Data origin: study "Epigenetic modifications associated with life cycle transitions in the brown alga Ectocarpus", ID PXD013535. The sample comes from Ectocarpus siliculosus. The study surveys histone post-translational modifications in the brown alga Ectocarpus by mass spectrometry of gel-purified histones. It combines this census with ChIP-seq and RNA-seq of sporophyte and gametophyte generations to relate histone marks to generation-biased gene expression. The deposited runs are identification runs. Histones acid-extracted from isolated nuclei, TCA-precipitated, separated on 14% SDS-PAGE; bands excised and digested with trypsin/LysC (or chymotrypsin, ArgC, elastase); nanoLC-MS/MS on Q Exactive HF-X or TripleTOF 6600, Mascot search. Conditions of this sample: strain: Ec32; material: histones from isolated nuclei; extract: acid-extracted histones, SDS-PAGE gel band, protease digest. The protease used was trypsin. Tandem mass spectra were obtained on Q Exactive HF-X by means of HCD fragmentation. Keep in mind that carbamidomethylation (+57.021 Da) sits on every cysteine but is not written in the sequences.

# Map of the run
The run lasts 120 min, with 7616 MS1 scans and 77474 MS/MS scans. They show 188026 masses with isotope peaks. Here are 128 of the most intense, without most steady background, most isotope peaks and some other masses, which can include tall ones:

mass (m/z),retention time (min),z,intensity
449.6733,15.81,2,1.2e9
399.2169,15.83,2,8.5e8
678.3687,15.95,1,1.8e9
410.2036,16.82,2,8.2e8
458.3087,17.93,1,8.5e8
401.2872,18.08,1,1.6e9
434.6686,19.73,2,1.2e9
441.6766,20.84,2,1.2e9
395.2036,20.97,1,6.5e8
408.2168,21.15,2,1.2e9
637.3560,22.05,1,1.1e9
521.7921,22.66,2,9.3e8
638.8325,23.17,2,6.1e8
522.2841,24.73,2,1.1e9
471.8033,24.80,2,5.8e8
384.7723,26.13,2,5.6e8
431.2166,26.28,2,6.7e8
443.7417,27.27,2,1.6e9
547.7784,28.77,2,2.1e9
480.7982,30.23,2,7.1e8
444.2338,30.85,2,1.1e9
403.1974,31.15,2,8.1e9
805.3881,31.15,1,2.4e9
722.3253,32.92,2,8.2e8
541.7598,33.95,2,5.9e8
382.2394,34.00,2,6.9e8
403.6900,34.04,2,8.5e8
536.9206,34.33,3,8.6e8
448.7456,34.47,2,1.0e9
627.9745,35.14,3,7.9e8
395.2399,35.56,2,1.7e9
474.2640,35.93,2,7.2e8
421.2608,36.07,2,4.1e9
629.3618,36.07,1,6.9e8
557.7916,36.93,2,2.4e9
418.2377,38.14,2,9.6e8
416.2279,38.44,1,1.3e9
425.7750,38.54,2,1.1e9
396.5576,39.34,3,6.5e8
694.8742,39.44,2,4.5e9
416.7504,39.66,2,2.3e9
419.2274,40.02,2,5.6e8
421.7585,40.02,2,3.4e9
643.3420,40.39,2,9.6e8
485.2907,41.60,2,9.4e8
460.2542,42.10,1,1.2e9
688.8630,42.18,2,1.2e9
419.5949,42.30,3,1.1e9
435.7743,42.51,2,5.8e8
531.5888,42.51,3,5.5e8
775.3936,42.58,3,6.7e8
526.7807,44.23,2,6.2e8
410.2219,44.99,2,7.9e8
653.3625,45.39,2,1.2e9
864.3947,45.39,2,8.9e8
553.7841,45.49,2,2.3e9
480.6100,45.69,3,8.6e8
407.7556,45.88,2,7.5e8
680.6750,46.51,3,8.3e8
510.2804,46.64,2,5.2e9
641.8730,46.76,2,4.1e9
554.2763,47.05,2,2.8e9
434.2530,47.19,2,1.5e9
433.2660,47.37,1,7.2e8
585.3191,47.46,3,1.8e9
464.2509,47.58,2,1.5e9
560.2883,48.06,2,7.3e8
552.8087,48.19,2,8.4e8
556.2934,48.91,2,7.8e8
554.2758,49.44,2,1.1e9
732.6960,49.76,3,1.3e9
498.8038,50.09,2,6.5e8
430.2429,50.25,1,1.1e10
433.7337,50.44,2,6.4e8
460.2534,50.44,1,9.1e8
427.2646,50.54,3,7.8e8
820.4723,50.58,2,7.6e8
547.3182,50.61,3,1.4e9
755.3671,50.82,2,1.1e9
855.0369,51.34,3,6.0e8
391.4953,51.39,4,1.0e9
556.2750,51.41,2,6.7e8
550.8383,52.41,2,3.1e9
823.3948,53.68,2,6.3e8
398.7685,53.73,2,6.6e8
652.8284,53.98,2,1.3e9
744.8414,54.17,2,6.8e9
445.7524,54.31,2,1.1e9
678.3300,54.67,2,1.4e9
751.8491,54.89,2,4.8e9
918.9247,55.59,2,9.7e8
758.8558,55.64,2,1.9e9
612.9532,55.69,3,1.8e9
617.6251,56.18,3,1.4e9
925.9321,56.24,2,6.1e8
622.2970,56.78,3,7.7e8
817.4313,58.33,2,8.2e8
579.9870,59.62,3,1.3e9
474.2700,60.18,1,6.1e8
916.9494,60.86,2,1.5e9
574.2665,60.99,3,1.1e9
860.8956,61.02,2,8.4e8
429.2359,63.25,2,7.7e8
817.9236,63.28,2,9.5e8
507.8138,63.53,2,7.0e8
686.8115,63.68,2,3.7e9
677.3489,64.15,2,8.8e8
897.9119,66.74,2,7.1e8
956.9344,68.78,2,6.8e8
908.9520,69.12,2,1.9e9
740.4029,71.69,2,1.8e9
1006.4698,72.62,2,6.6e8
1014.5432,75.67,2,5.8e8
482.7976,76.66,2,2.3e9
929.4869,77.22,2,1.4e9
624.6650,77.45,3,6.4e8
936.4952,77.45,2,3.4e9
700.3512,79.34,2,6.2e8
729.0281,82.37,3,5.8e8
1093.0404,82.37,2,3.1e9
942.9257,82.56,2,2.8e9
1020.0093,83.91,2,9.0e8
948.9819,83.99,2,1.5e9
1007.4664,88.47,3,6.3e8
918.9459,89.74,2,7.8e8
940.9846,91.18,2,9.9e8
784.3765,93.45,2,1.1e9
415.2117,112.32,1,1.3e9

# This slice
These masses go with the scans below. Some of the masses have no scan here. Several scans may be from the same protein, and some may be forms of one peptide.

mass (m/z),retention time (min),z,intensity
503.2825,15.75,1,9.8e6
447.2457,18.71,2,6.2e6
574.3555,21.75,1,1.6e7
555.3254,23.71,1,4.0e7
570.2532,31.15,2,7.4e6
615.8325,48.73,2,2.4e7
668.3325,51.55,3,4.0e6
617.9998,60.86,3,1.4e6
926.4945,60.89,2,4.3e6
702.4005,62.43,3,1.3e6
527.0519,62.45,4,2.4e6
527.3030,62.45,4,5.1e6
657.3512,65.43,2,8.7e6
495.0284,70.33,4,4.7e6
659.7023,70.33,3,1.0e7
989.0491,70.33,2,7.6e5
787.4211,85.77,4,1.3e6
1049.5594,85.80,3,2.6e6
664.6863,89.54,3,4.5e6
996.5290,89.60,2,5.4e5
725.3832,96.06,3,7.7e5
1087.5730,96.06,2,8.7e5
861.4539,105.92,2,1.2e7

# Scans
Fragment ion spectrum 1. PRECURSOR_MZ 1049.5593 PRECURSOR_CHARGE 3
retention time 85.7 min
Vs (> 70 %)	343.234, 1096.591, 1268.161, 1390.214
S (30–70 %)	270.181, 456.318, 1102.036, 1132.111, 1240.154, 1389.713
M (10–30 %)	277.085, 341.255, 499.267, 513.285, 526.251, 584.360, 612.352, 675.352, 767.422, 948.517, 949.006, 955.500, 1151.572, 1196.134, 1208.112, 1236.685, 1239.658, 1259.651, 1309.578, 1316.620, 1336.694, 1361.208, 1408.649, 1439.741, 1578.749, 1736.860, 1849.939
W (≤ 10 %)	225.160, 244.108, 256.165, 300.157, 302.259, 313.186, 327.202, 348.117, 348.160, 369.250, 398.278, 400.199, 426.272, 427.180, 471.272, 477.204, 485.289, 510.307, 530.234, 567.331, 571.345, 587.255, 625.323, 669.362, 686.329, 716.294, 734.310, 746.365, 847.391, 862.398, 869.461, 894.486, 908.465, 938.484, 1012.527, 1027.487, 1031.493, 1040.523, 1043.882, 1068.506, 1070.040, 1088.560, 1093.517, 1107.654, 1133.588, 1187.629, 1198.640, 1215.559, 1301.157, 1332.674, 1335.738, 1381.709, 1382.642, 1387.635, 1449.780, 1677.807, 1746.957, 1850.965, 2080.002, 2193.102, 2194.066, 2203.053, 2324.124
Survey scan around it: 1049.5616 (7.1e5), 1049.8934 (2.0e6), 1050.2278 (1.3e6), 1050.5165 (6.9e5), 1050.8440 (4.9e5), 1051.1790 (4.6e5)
Fragment assignments: 343.23 = y3 +PVK | 456.32 = y4 +I | 571.35 = y5 +D | 948.52 = y18++ | 1096.59 = y21++ +PAQ | 1132.11 = y22++ +A | 1196.13 = y23++ +Q | 1239.66 = y24++ +S | 1268.16 = y25++ +G | 1361.21 = y26++ +W | 1389.71 = y27++ +G | 270.18 = b3 +IGV | 369.25 = b4 +V | 426.27 = b5 +G | 612.35 = b6 +W | 669.36 = b7 +G | 955.50 = b10 +SQA | 327.20 = y6-NH3++ | 1187.63 = y23-NH3++ | 1259.65 = y25-NH3++ | 938.48 = b10-NH3 | 341.26 = a4 | 398.28 = a5 | 584.36 = a6 | 1043.88 = prec-NH3+++ | 244.11 = internal GW | 256.17 = internal GVV | 313.19 = internal GVVG | 400.20 = internal VGWG | 1240.15 = y24++ isotope | 1390.21 = y27++ isotope
Matches:
* IGVVGWGSQAPAQAQNIRDSLEAAGVDIPVK: probable

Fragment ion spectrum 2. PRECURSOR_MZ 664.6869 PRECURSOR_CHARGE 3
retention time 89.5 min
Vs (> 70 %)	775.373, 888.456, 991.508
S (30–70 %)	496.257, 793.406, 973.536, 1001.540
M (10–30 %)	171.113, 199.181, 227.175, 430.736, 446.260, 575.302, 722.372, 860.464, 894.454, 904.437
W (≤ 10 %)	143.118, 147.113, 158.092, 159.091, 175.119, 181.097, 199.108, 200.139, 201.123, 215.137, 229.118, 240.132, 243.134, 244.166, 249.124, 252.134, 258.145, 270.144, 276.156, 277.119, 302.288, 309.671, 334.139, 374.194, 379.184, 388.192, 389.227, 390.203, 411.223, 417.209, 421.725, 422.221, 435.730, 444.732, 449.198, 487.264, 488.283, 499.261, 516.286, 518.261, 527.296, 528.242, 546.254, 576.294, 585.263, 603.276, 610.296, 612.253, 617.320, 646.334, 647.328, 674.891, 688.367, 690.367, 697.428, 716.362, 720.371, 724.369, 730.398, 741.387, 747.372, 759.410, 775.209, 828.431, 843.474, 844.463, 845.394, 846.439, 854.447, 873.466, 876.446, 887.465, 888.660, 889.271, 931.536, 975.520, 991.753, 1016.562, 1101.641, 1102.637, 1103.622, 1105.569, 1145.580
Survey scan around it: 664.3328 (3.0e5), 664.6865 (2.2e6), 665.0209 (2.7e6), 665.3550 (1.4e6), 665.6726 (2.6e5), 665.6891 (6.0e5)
Fragment assignments: 147.11 = y1 +K | 276.16 = y2 +E | 446.26 = y4 +GI | 575.30 = y5 +E | 722.37 = y6 +F | 793.41 = y7 +A | 894.45 = y8 +T | 991.51 = y9 +P | 496.26 = y9++ | 499.26 = b5 | 646.33 = b6 +F | 775.37 = b7 +E | 388.19 = b7++ | 888.46 = b8 +L | 444.73 = b8++ | 1001.54 = b9 +L | 258.15 = y2-H2O | 876.45 = y8-H2O | 379.18 = b7-H2O++ | 435.73 = b8-H2O++ | 860.46 = a8 | 143.12 = internal GI-CO | 171.11 = internal GI | 181.10 = internal PT-H2O | 199.11 = internal PT | 199.18 = internal LL-CO | 201.12 = internal DL-CO | 215.14 = internal EL-CO | 227.18 = internal LL | 229.12 = internal DL | 243.13 = internal EL | 249.12 = internal FE-CO | 252.13 = internal PTA-H2O | 270.14 = internal PTA | 277.12 = internal FE | 334.14 = internal FEG | 390.20 = internal LFE | 546.25 = internal PTAFE | 603.28 = internal PTAFEG
Matches:
* GGRDLFELLPTAFEGIEK: secure

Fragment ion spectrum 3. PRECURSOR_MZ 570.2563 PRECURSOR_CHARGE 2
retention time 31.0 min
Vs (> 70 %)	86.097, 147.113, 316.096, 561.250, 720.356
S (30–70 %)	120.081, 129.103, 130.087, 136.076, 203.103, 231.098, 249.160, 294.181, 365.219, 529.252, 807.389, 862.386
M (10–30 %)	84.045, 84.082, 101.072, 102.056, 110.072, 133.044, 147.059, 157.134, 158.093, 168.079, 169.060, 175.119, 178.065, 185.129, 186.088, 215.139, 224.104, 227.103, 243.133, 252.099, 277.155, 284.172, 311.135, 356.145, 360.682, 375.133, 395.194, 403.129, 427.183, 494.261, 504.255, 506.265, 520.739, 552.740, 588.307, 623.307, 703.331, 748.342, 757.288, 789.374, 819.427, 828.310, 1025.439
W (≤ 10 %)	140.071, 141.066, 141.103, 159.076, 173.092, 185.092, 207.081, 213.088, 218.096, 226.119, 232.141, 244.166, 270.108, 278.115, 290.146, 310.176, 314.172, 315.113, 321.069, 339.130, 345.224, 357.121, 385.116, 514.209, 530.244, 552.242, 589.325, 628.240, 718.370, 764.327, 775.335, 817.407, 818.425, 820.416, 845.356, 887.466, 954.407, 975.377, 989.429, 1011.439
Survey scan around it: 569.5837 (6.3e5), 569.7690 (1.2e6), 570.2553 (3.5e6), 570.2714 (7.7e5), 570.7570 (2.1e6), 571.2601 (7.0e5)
Fragment assignments: 147.11 = y1 +K | 294.18 = y2 +F | 365.22 = y3 +A | 494.26 = y4 +E | 623.31 = y5 +E | 720.36 = y6 +P | 360.68 = y6++ | 807.39 = y7 +S | 1011.44 = y9 +GM(ox) | 186.09 = b2 +QG | 129.10 = y1-H2O | 130.09 = y1-NH3 | 277.16 = y2-NH3 | 703.33 = y6-NH3 | 789.37 = y7-H2O | 395.19 = y7-H2O++ | 168.08 = b2-H2O | 169.06 = b2-NH3 | 315.11 = b3-H2O | 316.10 = b3-NH3 | 403.13 = b4-NH3 | 628.24 = b6-H2O | 757.29 = b7-H2O | 101.07 = a1 | 158.09 = a2 | 561.25 = prec-H2O++ | 185.09 = internal SP | 227.10 = internal PE | 356.15 = internal PEE | 427.18 = internal PEEA | 84.05 = imm E-H2O | 84.08 = imm K-NH3 | 102.06 = imm E | 120.08 = imm F
Matches:
* QGM(ox)SPEEAFK: secure
Probably mixed in: IYNCGGEGIR (2+), giving 175.12 = y1 | 345.22 = y3 | 588.31 = y6 | 748.34 = y7 | 862.39 = y8

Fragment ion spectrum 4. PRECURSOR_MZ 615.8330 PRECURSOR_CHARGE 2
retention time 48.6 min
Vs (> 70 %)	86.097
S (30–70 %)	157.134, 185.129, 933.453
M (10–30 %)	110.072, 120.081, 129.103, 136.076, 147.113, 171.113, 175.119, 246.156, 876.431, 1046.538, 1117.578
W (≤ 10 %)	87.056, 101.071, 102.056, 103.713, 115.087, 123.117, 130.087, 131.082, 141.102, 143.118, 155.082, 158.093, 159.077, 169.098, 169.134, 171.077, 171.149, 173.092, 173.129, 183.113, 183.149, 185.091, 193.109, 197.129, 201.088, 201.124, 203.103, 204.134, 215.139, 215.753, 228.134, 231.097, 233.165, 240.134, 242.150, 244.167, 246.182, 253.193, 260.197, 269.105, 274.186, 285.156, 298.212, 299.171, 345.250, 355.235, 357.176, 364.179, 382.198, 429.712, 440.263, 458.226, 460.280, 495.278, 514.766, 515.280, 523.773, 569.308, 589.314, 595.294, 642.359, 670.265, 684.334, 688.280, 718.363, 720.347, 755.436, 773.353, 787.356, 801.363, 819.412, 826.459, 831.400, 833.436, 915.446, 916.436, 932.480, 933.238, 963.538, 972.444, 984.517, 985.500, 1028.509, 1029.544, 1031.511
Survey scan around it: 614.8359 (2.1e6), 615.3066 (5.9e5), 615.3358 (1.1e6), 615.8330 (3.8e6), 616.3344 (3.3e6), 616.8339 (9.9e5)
Fragment assignments: 147.11 = y1 +K | 246.18 = y2 +V | 345.25 = y3 +V | 460.28 = y4 +D | 589.31 = y5 +E | 718.36 = y6 +E | 819.41 = y7 +T | 876.43 = y8 +G | 933.45 = y9 +G | 1046.54 = y10 +L | 523.77 = y10++ | 1117.58 = y11 +A | 185.13 = b2 +IA | 298.21 = b3 +L | 355.24 = b4 +G | 129.10 = y1-H2O | 130.09 = y1-NH3 | 429.71 = y8-H2O++ | 915.45 = y9-H2O | 916.44 = y9-NH3 | 458.23 = y9-H2O++ | 514.77 = y10-H2O++ | 157.13 = a2 | 131.08 = internal GT-CO | 143.12 = internal LG-CO | 159.08 = internal GT | 171.11 = internal LG | 203.10 = internal TE-CO | 228.13 = internal LGG | 231.10 = internal TE | 242.15 = internal ALG | 299.17 = internal ALGG | 86.10 = imm L/I | 102.06 = imm E
Matches:
* IALGGTEEDVVK: secure

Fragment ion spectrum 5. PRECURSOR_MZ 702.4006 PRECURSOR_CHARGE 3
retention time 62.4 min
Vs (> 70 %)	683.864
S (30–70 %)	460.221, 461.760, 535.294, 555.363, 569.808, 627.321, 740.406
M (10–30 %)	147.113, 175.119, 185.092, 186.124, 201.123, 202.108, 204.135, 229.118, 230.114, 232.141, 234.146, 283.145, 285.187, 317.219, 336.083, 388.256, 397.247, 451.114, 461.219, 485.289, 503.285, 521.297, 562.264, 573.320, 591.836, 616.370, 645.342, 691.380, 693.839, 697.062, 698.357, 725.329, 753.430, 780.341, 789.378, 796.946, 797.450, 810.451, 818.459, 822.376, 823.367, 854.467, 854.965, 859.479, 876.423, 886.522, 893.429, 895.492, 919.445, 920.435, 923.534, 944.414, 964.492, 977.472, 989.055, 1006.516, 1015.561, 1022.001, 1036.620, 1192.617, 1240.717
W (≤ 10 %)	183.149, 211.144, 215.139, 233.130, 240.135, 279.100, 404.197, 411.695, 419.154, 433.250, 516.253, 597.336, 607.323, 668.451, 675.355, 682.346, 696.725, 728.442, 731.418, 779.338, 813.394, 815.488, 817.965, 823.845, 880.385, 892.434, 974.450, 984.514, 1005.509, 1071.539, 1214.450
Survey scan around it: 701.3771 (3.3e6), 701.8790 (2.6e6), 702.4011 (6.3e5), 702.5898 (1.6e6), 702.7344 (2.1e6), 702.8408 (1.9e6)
Fragment assignments: 147.11 = y1 +K | 204.14 = y2 +G | 317.22 = y3 +L | 388.26 = y4 +A | 503.29 = y5 +D | 616.37 = y6 +L | 753.43 = y7 +H | 810.45 = y8 +G | 923.53 = y9 +L | 1036.62 = y10 +L | 1240.72 = y12 +GF | 817.97 = y16++ | 989.06 = y20++ | 186.12 = b2 +KG | 728.44 = b8 | 433.25 = b9++ +H | 461.76 = b10++ +G | 535.29 = b11++ +F | 591.84 = b12++ +L | 859.48 = b17++ | 240.14 = b3-NH3 | 696.73 = prec-NH3+++ | 230.11 = internal GAT | 697.06 = prec-NH3+++ isotope
Matches:
* KGATLGLSHGFLLGHLDALGK: secure

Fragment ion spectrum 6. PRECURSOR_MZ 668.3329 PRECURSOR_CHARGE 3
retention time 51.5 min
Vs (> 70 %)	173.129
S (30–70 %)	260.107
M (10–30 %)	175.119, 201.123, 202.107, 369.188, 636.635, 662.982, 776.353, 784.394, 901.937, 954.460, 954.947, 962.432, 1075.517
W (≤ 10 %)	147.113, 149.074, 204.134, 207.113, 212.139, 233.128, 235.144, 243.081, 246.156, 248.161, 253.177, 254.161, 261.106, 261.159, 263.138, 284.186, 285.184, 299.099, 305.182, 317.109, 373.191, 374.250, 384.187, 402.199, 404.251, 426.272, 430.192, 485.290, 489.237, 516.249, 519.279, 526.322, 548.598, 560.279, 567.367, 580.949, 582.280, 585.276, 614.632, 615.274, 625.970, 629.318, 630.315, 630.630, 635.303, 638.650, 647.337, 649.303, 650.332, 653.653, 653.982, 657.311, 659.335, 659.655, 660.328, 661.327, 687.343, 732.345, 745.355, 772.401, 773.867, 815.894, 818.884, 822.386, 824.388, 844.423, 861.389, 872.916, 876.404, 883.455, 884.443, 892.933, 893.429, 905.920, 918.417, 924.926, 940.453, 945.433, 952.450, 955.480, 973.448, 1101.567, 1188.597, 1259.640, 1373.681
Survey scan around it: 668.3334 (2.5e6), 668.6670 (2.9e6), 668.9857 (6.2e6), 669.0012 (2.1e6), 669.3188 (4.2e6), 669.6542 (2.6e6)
Fragment assignments: 147.11 = y1 +K | 204.13 = y2 +G | 305.18 = y3 +T | 404.25 = y4 +V | 519.28 = y5 +D | 647.34 = y6 +Q | 784.39 = y7 +H | 883.46 = y8 +V | 1101.57 = y10 +FA | 1188.60 = y11 +S | 1259.64 = y12 +A | 1373.68 = y13 +N | 687.34 = y13++ | 772.40 = y15++ +GI | 844.42 = y17++ +GS | 901.94 = y18++ +N(deam) | 201.12 = b2 +TV | 630.32 = b7 | 384.19 = y7-NH3++ | 892.93 = y18-H2O++ | 893.43 = y18-NH3++ | 173.13 = a2 | 317.11 = internal N(deam)GSG
Matches:
* TVN(deam)GSGINASFAVHQDVTGK: probable

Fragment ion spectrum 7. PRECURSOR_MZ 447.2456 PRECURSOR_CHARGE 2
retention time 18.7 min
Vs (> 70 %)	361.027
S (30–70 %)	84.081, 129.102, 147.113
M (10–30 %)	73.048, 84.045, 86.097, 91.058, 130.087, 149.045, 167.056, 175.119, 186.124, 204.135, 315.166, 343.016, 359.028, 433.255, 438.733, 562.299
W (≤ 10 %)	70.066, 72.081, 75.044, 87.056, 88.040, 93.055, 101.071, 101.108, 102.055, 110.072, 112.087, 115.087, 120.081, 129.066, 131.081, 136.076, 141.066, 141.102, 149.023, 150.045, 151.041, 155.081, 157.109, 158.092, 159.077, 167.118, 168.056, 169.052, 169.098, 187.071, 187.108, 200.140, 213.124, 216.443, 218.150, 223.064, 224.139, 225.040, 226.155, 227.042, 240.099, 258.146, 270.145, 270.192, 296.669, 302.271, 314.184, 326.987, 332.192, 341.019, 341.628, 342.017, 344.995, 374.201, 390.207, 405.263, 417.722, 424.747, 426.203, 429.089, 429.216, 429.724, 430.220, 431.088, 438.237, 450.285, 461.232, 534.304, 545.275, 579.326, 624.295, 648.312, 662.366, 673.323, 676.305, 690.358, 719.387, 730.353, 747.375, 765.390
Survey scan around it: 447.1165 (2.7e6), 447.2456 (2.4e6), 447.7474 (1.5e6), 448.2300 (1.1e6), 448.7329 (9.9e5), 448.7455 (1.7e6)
Fragment assignments: 147.11 = y1 +K | 204.14 = y2 +G | 332.19 = y3 +Q | 461.23 = y4 +E | 624.30 = y5 +Y | 270.19 = b2 +RL | 433.26 = b3 +Y | 562.30 = b4 +E | 690.36 = b5 +Q | 747.38 = b6 +G | 129.10 = y1-H2O | 130.09 = y1-NH3 | 186.12 = y2-H2O | 187.11 = y2-NH3 | 314.18 = y3-H2O | 315.17 = y3-NH3 | 545.28 = b4-NH3 | 673.32 = b5-NH3 | 730.35 = b6-NH3 | 405.26 = a3 | 534.30 = a4 | 662.37 = a5 | 719.39 = a6 | 438.24 = prec-H2O++ | 438.73 = prec-NH3++ | 84.05 = imm E-H2O | 84.08 = imm K-NH3 | 86.10 = imm L/I | 101.07 = imm Q | 101.11 = imm K | 102.06 = imm E | 112.09 = imm R-NH3 | 136.08 = imm Y
Matches:
* RLYEQGK: secure

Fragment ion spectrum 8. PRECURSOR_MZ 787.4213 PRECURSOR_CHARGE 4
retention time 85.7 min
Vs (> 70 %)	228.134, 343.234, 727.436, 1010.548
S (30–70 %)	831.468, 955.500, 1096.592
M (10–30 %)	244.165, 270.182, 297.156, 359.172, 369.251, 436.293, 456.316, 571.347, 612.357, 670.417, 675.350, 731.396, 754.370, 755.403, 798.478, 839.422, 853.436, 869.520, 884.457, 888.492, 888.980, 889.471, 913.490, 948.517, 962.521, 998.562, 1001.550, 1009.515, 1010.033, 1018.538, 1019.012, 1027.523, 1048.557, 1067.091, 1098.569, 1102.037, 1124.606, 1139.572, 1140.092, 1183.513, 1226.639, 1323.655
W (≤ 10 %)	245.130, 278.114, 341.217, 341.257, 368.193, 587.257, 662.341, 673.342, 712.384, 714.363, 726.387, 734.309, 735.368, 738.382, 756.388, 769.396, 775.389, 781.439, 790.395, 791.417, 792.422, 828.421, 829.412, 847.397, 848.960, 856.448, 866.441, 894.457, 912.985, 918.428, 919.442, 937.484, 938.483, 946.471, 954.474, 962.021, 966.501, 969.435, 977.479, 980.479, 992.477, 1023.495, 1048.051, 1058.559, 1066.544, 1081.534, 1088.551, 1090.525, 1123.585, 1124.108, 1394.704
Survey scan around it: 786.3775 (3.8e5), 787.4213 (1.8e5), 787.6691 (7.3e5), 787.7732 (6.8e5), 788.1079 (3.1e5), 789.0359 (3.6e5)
Same neutral mass as scan 1, at another charge and at about the same time. Recurring here: scan 1's b4, b6, b10, y3, y4, y5, y18++ and y21++.
Fragment assignments: 343.23 = y3 +PVK | 456.32 = y4 +I | 571.35 = y5 +D | 670.42 = y6 +V | 727.44 = y7 +G | 798.48 = y8 +A | 869.52 = y9 +A | 998.56 = y10 +E | 848.96 = y16++ | 912.99 = y17++ +Q | 948.52 = y18++ +A | 1048.05 = y20++ +AQ | 1096.59 = y21++ +P | 731.40 = y21+++ | 270.18 = b3 +IGV | 369.25 = b4 +V | 612.36 = b6 +GW | 884.46 = b9 +GSQ | 955.50 = b10 +A | 1123.59 = b12 +PA | 1018.54 = b20++ | 1139.57 = b22++ +LE | 781.44 = y8-NH3 | 726.39 = y14-H2O++ | 738.38 = b8-H2O | 866.44 = b9-H2O | 937.48 = b10-H2O | 938.48 = b10-NH3 | 966.50 = b19-NH3++ | 1009.52 = b20-H2O++ | 1066.54 = b21-NH3++ | 341.26 = a4 | 228.13 = internal AGV | 297.16 = internal QAP | 368.19 = internal QAPA | 913.49 = y17++ isotope | 1048.56 = y20++ isotope
Matches:
* IGVVGWGSQAPAQAQNIRDSLEAAGVDIPVK: secure

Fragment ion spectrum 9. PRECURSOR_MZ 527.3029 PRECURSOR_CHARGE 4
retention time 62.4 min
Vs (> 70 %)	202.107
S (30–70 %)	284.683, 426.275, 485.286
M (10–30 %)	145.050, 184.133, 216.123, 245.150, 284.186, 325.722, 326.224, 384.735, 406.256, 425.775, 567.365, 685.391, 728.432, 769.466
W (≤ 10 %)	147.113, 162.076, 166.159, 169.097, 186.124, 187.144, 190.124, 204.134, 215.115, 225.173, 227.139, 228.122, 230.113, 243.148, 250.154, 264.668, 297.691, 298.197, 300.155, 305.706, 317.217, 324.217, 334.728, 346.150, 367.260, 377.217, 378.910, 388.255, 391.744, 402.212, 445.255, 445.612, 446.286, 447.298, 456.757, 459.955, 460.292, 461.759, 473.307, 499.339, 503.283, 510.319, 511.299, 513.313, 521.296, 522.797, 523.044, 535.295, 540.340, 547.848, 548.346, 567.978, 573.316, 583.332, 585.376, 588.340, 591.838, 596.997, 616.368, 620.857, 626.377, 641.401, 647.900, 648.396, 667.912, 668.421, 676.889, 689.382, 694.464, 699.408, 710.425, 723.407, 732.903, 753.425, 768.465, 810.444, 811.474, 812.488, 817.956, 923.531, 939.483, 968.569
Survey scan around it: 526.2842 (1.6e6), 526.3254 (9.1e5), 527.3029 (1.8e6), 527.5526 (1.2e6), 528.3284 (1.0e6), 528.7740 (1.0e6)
Fragment assignments: 147.11 = y1 +K | 204.13 = y2 +G | 317.22 = y3 +L | 388.26 = y4 +A | 503.28 = y5 +D | 616.37 = y6 +L | 753.43 = y7 +H | 377.22 = y7++ | 810.44 = y8 +G | 923.53 = y9 +L | 620.86 = y12++ +GFL | 689.38 = y13++ +H | 732.90 = y14++ +S | 817.96 = y16++ +GL | 583.33 = y17+++ +L | 186.12 = b2 +KG | 641.40 = b7 | 728.43 = b8 +S | 461.76 = b10++ +HG | 535.30 = b11++ +F | 591.84 = b12++ +L | 676.89 = b14++ +LG | 573.32 = b17+++ +HLD | 597.00 = b18+++ +A | 169.10 = b2-NH3 | 710.43 = b8-H2O | 522.80 = prec-NH3++++ | 523.04 = prec-NH3++++ isotope
Matches:
* KGATLGLSHGFLLGHLDALGK as its M+1 isotope: probable

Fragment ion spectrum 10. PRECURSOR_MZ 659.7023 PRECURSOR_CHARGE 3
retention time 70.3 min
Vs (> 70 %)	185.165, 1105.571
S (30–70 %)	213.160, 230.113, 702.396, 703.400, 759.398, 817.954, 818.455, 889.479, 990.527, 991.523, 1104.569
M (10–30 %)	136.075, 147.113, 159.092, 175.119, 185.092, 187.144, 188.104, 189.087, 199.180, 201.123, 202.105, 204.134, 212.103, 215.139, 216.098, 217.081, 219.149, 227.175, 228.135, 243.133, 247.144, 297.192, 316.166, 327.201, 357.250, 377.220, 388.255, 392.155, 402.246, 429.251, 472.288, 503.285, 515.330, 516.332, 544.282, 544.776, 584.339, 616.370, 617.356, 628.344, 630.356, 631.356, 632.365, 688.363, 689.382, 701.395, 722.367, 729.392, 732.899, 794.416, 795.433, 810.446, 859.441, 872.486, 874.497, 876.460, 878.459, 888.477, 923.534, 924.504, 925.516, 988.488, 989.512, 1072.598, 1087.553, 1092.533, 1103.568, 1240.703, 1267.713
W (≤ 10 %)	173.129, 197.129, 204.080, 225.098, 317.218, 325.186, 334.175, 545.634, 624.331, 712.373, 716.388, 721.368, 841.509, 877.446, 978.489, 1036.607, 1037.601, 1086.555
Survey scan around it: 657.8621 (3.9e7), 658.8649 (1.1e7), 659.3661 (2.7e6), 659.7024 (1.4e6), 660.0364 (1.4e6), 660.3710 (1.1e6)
Against scan 5, this peptide measures about 128.09 Da lighter. Shared peaks include scan 5's y4, y5, y6, y8, y9, y10, y12 and y16++. Shifted by that mass, divided by the ion's charge: scan 5's b17++ to 795.43 (b16++ here).
Fragment assignments: 147.11 = y1 +K | 204.13 = y2 +G | 317.22 = y3 +L | 388.26 = y4 +A | 503.29 = y5 +D | 616.37 = y6 +L | 377.22 = y7++ +H | 810.45 = y8 +G | 923.53 = y9 +L | 1036.61 = y10 +L | 1240.70 = y12 +GF | 689.38 = y13++ +H | 732.90 = y14++ +S | 817.95 = y16++ +GL | 874.50 = y17++ +L | 230.11 = b3 +GAT | 794.42 = b9 | 584.34 = b12++ +FLL | 795.43 = b16++ | 212.10 = b3-H2O | 325.19 = b4-H2O | 818.46 = y16++ isotope | 1037.60 = y10 isotope
Matches:
* GATLGLSHGFLLGHLDALGK: secure

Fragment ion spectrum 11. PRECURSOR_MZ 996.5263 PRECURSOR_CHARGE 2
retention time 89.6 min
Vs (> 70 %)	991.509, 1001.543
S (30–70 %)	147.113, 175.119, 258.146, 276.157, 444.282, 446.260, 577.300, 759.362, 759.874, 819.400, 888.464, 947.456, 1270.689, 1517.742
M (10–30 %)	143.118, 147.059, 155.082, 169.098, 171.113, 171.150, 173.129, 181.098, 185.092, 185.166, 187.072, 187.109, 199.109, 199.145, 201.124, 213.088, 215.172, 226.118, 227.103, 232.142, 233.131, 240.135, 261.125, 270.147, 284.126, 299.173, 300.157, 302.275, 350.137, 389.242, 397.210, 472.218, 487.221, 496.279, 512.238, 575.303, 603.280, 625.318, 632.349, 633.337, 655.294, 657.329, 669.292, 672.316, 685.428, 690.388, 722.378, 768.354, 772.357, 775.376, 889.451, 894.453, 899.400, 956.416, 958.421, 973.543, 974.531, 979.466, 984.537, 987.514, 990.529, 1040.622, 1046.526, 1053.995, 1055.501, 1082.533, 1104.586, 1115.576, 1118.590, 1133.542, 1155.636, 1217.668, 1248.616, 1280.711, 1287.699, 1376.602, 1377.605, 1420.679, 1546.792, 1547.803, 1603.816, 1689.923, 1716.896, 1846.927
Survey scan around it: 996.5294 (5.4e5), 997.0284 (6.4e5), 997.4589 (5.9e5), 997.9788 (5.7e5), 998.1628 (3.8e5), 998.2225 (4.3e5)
The same neutral mass as scan 2, in a different charge state and at about the same time. Shared peaks include that scan's b9, y1, y2, y4, y5, y6, y8 and y9.
Fragment assignments: 147.11 = y1 +K | 276.16 = y2 +E | 389.24 = y3 +I | 446.26 = y4 +G | 575.30 = y5 +E | 722.38 = y6 +F | 894.45 = y8 +TA | 991.51 = y9 +P | 1104.59 = y10 +L | 1217.67 = y11 +L | 775.38 = b7 | 888.46 = b8 +L | 1001.54 = b9 +L | 1270.69 = b12 +PTA | 1546.79 = b14 +FE | 1603.82 = b15 +G | 1716.90 = b16 +I | 258.15 = y2-H2O | 973.54 = a9 | 987.51 = prec-H2O++ | 270.15 = internal PTA | 300.16 = internal EGI | 603.28 = internal PTAFEG | 1547.80 = b14 isotope
Matches:
* GGRDLFELLPTAFEGIEK: secure

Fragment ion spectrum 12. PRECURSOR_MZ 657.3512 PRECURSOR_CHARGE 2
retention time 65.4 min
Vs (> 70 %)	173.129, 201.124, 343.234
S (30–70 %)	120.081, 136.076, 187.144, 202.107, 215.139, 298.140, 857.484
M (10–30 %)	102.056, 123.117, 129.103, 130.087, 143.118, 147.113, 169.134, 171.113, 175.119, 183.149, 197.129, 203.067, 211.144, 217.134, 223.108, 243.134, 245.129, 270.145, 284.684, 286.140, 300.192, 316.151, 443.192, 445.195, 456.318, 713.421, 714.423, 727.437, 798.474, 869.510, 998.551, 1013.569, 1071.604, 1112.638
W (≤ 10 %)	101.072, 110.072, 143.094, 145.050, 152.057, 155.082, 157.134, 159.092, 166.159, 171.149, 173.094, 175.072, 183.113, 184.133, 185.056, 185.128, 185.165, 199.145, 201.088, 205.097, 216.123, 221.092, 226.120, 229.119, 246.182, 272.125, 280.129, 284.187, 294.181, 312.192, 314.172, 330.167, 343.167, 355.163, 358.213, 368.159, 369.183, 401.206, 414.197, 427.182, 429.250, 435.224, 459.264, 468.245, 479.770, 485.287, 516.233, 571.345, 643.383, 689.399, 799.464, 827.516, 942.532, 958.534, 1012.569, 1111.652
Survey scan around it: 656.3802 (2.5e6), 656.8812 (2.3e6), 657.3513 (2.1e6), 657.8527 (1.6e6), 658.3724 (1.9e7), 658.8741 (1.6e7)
Compared with scan 1, the neutral mass is about 1832.97 Da lighter. Shared peaks include that scan's y3, y4 and y5.
Fragment assignments: 147.11 = y1 +K | 246.18 = y2 +V | 343.23 = y3 +P | 456.32 = y4 +I | 571.35 = y5 +D | 727.44 = y7 +GV | 798.47 = y8 +A | 869.51 = y9 +A | 998.55 = y10 +E | 203.07 = b2 +DS | 316.15 = b3 +L | 445.20 = b4 +E | 516.23 = b5 +A | 129.10 = y1-H2O | 130.09 = y1-NH3 | 185.06 = b2-H2O | 298.14 = b3-H2O | 427.18 = b4-H2O | 175.07 = a2 | 272.13 = internal EAA | 314.17 = internal LEA | 330.17 = internal SLE | 401.21 = internal SLEA | 102.06 = imm E
Matches:
* DSLEAAGVDIPVK: secure

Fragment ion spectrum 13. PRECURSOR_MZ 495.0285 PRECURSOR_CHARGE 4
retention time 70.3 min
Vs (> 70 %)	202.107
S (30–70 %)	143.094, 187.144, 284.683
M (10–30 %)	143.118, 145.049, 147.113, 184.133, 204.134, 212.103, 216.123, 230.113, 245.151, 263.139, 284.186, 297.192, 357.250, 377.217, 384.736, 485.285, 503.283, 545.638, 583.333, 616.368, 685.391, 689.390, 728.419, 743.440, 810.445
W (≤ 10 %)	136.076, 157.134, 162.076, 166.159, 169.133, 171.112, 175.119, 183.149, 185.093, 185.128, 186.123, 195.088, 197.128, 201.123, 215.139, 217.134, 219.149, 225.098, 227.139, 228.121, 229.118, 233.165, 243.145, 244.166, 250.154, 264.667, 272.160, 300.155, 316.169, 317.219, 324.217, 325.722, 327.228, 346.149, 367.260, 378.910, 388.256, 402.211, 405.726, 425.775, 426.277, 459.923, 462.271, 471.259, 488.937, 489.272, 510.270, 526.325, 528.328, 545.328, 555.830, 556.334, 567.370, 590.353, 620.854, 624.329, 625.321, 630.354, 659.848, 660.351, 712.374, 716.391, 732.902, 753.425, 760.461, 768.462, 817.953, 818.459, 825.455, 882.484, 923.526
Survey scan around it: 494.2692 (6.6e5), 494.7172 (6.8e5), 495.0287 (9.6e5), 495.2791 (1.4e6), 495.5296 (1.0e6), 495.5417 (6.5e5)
The same neutral mass as scan 10, in a different charge state and at about the same time. Recurring here: scan 10's y5, y6, y7++, y8, y9, y13++, y14++ and y16++.
Fragment assignments: 147.11 = y1 +K | 204.13 = y2 +G | 317.22 = y3 +L | 388.26 = y4 +A | 503.28 = y5 +D | 616.37 = y6 +L | 753.43 = y7 +H | 377.22 = y7++ | 810.45 = y8 +G | 405.73 = y8++ | 923.53 = y9 +L | 462.27 = y9++ | 620.85 = y12++ +GFL | 689.39 = y13++ +H | 459.92 = y13+++ | 732.90 = y14++ +S | 488.94 = y14+++ | 817.95 = y16++ +GL | 545.64 = y16+++ | 583.33 = y17+++ +L | 230.11 = b3 +GAT | 186.12 = y2-H2O | 212.10 = b3-H2O | 272.16 = internal TLG | 300.16 = internal LDA | 489.27 = y14+++ isotope | 818.46 = y16++ isotope
Matches:
* GATLGLSHGFLLGHLDALGK: secure

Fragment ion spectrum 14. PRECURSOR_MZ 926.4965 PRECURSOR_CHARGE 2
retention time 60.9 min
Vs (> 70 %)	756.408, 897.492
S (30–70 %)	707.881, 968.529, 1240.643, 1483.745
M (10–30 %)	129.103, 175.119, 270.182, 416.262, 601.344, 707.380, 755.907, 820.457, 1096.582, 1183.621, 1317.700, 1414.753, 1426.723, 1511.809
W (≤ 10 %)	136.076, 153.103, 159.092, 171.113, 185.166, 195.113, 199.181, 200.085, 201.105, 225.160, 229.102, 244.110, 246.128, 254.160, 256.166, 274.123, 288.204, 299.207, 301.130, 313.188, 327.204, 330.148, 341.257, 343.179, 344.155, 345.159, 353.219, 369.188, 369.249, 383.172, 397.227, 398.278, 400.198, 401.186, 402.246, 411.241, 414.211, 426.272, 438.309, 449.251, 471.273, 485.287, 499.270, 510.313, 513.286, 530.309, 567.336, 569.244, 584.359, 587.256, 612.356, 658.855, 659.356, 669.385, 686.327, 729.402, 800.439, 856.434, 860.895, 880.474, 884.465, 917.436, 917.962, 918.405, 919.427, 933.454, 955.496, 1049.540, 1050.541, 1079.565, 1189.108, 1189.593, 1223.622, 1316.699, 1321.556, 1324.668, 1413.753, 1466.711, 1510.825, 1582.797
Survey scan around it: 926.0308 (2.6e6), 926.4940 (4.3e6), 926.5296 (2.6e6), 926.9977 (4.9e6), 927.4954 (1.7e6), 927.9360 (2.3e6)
Compared with scan 1, this peptide measures about 1294.68 Da lighter. Shared peaks include scan 1's b3, b4, b5, b6 and b10.
Fragment assignments: 175.12 = y1 +R | 288.20 = y2 +I | 402.25 = y3 +N | 530.31 = y4 +Q | 601.34 = y5 +A | 729.40 = y6 +Q | 800.44 = y7 +A | 897.49 = y8 +P | 968.53 = y9 +A | 1096.58 = y10 +Q | 1183.62 = y11 +S | 1240.64 = y12 +G | 1426.72 = y13 +W | 1483.75 = y14 +G | 171.11 = b2 +IG | 270.18 = b3 +V | 369.25 = b4 +V | 426.27 = b5 +G | 612.36 = b6 +W | 756.41 = b8 +GS | 884.47 = b9 +Q | 955.50 = b10 +A | 880.47 = y8-NH3 | 1079.57 = y10-NH3 | 1223.62 = y12-NH3 | 1466.71 = y14-NH3 | 153.10 = b2-H2O | 341.26 = a4 | 398.28 = a5 | 584.36 = a6 | 244.11 = internal GW | 256.17 = internal GVV | 301.13 = internal GWG | 313.19 = internal GVVG | 343.18 = internal VGW | 344.16 = internal GSQA | 400.20 = internal VGWG | 159.09 = imm W
Matches:
* IGVVGWGSQAPAQAQNIR: secure

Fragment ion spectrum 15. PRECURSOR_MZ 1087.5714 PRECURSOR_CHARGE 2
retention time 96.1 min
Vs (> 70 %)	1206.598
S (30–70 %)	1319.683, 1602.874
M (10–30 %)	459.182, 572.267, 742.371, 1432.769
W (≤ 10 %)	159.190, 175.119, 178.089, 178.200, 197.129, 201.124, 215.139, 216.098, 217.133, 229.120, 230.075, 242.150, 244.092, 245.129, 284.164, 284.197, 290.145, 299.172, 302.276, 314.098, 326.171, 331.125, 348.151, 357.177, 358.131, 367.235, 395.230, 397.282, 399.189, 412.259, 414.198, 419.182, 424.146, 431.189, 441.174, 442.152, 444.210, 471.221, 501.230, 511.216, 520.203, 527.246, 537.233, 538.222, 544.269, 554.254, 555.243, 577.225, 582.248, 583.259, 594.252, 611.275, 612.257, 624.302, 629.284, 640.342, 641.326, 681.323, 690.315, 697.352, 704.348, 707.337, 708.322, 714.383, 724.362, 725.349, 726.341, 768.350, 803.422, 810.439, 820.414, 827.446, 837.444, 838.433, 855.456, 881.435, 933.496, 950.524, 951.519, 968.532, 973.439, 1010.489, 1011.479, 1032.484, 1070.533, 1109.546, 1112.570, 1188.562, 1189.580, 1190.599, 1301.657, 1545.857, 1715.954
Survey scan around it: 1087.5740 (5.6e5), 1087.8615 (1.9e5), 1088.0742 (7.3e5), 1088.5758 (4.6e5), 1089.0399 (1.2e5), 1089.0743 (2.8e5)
Fragment assignments: 175.12 = y1 +R | 290.15 = y2 +D | 582.25 = y4 +YE | 681.32 = y5 +V | 768.35 = y6 +S | 881.44 = y7 +I | 1109.55 = y9 +VE | 1206.60 = y10 +P | 1319.68 = y11 +I | 1432.77 = y12 +I | 1545.86 = y13 +L | 1602.87 = y14 +G | 1715.95 = y15 +I | 216.10 = b2 +TN | 331.13 = b3 +D | 459.18 = b4 +Q | 572.27 = b5 +I | 629.28 = b6 +G | 742.37 = b7 +L | 855.46 = b8 +I | 968.53 = b9 +I | 1189.58 = y10-NH3 | 314.10 = b3-NH3 | 441.17 = b4-H2O | 442.15 = b4-NH3 | 554.25 = b5-H2O | 555.24 = b5-NH3 | 611.28 = b6-H2O | 612.26 = b6-NH3 | 724.36 = b7-H2O | 725.35 = b7-NH3 | 837.44 = b8-H2O | 838.43 = b8-NH3 | 950.52 = b9-H2O | 951.52 = b9-NH3 | 431.19 = a4 | 544.27 = a5 | 197.13 = internal PV | 201.12 = internal IS | 229.12 = internal VE | 230.08 = internal ND | 242.15 = internal QI | 244.09 = internal DQ | 284.20 = internal IGL | 299.17 = internal QIG | 326.17 = internal PVE | 357.18 = internal DQI | 397.28 = internal IGLI | 414.20 = internal DQIG | 471.22 = internal NDQI
Matches:
* TNDQIGLIIPVEISVYEDR: secure

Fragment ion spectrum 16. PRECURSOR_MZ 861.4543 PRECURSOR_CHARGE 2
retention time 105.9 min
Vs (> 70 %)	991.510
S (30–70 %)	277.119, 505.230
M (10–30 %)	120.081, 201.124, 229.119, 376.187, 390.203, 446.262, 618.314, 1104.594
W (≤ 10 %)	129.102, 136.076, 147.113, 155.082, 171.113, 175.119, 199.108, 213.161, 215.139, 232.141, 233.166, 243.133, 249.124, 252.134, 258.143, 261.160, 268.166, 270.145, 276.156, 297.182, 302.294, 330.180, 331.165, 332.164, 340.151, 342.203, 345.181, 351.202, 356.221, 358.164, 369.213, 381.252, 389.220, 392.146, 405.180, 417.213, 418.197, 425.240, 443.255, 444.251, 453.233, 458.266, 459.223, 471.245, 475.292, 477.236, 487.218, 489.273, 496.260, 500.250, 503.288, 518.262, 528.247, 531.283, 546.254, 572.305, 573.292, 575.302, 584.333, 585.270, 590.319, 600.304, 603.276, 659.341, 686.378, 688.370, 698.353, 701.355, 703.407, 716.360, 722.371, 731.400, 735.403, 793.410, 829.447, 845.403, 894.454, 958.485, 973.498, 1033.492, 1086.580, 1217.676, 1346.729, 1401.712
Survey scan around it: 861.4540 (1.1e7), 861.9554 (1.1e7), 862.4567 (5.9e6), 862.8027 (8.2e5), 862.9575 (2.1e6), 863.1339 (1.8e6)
Compared with scan 11, the neutral mass is about 270.14 Da lighter. Shared peaks include that scan's y2, y4, y5, y6, y8, y9, y10 and y11. Moved by the same mass: scan 11's b7 to 505.23 (b4 here), b8 to 618.31 (b5 here), b9 to 731.40 (b6 here).
Fragment assignments: 147.11 = y1 +K | 276.16 = y2 +E | 446.26 = y4 +GI | 575.30 = y5 +E | 722.37 = y6 +F | 793.41 = y7 +A | 894.45 = y8 +T | 991.51 = y9 +P | 496.26 = y9++ | 1104.59 = y10 +L | 1217.68 = y11 +L | 1346.73 = y12 +E | 229.12 = b2 +DL | 376.19 = b3 +F | 505.23 = b4 +E | 618.31 = b5 +L | 731.40 = b6 +L | 129.10 = y1-H2O | 258.14 = y2-H2O | 973.50 = y9-H2O | 1086.58 = y10-H2O | 487.22 = b4-H2O | 600.30 = b5-H2O | 201.12 = a2 | 477.24 = a4 | 590.32 = a5 | 703.41 = a6 | 171.11 = internal GI | 199.11 = internal PT | 215.14 = internal EL-CO | 233.17 = internal LF-CO | 243.13 = internal EL | 249.12 = internal FE-CO | 252.13 = internal PTA-H2O | 261.16 = internal LF | 270.15 = internal PTA | 277.12 = internal FE | 356.22 = internal ELL | 390.20 = internal LFE | 405.18 = internal AFEG | 417.21 = internal PTAF | 503.29 = internal LFEL | 546.25 = internal PTAFE | 603.28 = internal PTAFEG | 120.08 = imm F
Matches:
* DLFELLPTAFEGIEK: secure

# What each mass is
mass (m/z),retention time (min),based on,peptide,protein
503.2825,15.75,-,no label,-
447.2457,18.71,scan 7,RLYEQGK,Acetohydroxy-acid reductoisomerase (D7FQZ4)
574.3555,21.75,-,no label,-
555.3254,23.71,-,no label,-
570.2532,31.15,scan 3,QGM(ox)SPEEAFK,Acetohydroxy-acid reductoisomerase (D7FQZ4)
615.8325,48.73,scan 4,IALGGTEEDVVK,Acetohydroxy-acid reductoisomerase (D7FQZ4)
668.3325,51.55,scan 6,TVN(deam)GSGINASFAVHQDVTGK,Acetohydroxy-acid reductoisomerase (D7FQZ4)
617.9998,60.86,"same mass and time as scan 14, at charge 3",IGVVGWGSQAPAQAQNIR,Acetohydroxy-acid reductoisomerase (D7FQZ4)
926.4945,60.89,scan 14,IGVVGWGSQAPAQAQNIR,Acetohydroxy-acid reductoisomerase (D7FQZ4)
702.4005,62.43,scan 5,KGATLGLSHGFLLGHLDALGK,Acetohydroxy-acid reductoisomerase (D7FQZ4)
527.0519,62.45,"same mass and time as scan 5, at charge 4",KGATLGLSHGFLLGHLDALGK,Acetohydroxy-acid reductoisomerase (D7FQZ4)
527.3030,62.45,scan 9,KGATLGLSHGFLLGHLDALGK as its M+1 isotope,Acetohydroxy-acid reductoisomerase (D7FQZ4)
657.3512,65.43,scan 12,DSLEAAGVDIPVK,Acetohydroxy-acid reductoisomerase (D7FQZ4)
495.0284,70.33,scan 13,GATLGLSHGFLLGHLDALGK,Acetohydroxy-acid reductoisomerase (D7FQZ4)
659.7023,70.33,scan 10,GATLGLSHGFLLGHLDALGK,Acetohydroxy-acid reductoisomerase (D7FQZ4)
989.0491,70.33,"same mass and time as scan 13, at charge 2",GATLGLSHGFLLGHLDALGK,Acetohydroxy-acid reductoisomerase (D7FQZ4)
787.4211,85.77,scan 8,IGVVGWGSQAPAQAQNIRDSLEAAGVDIPVK,Acetohydroxy-acid reductoisomerase (D7FQZ4)
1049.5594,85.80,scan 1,IGVVGWGSQAPAQAQNIRDSLEAAGVDIPVK,Acetohydroxy-acid reductoisomerase (D7FQZ4)
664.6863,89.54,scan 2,GGRDLFELLPTAFEGIEK,Acetohydroxy-acid reductoisomerase (D7FQZ4)
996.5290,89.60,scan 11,GGRDLFELLPTAFEGIEK,Acetohydroxy-acid reductoisomerase (D7FQZ4)
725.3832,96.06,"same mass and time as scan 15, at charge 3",TNDQIGLIIPVEISVYEDR,rpl11
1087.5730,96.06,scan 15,TNDQIGLIIPVEISVYEDR,rpl11
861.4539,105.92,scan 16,DLFELLPTAFEGIEK,Acetohydroxy-acid reductoisomerase (D7FQZ4)

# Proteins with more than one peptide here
- Scans 1, 2, 3, 4, 5, 6, 7, 8, 9, 10, 11, 12, 13, 14 and 16: 11 peptides of Acetohydroxy-acid reductoisomerase (Esi_0021_0135, D7FQZ4). These scans cover residues 78-138, 198-218, 240-266 and 321-330 of its 566 residues.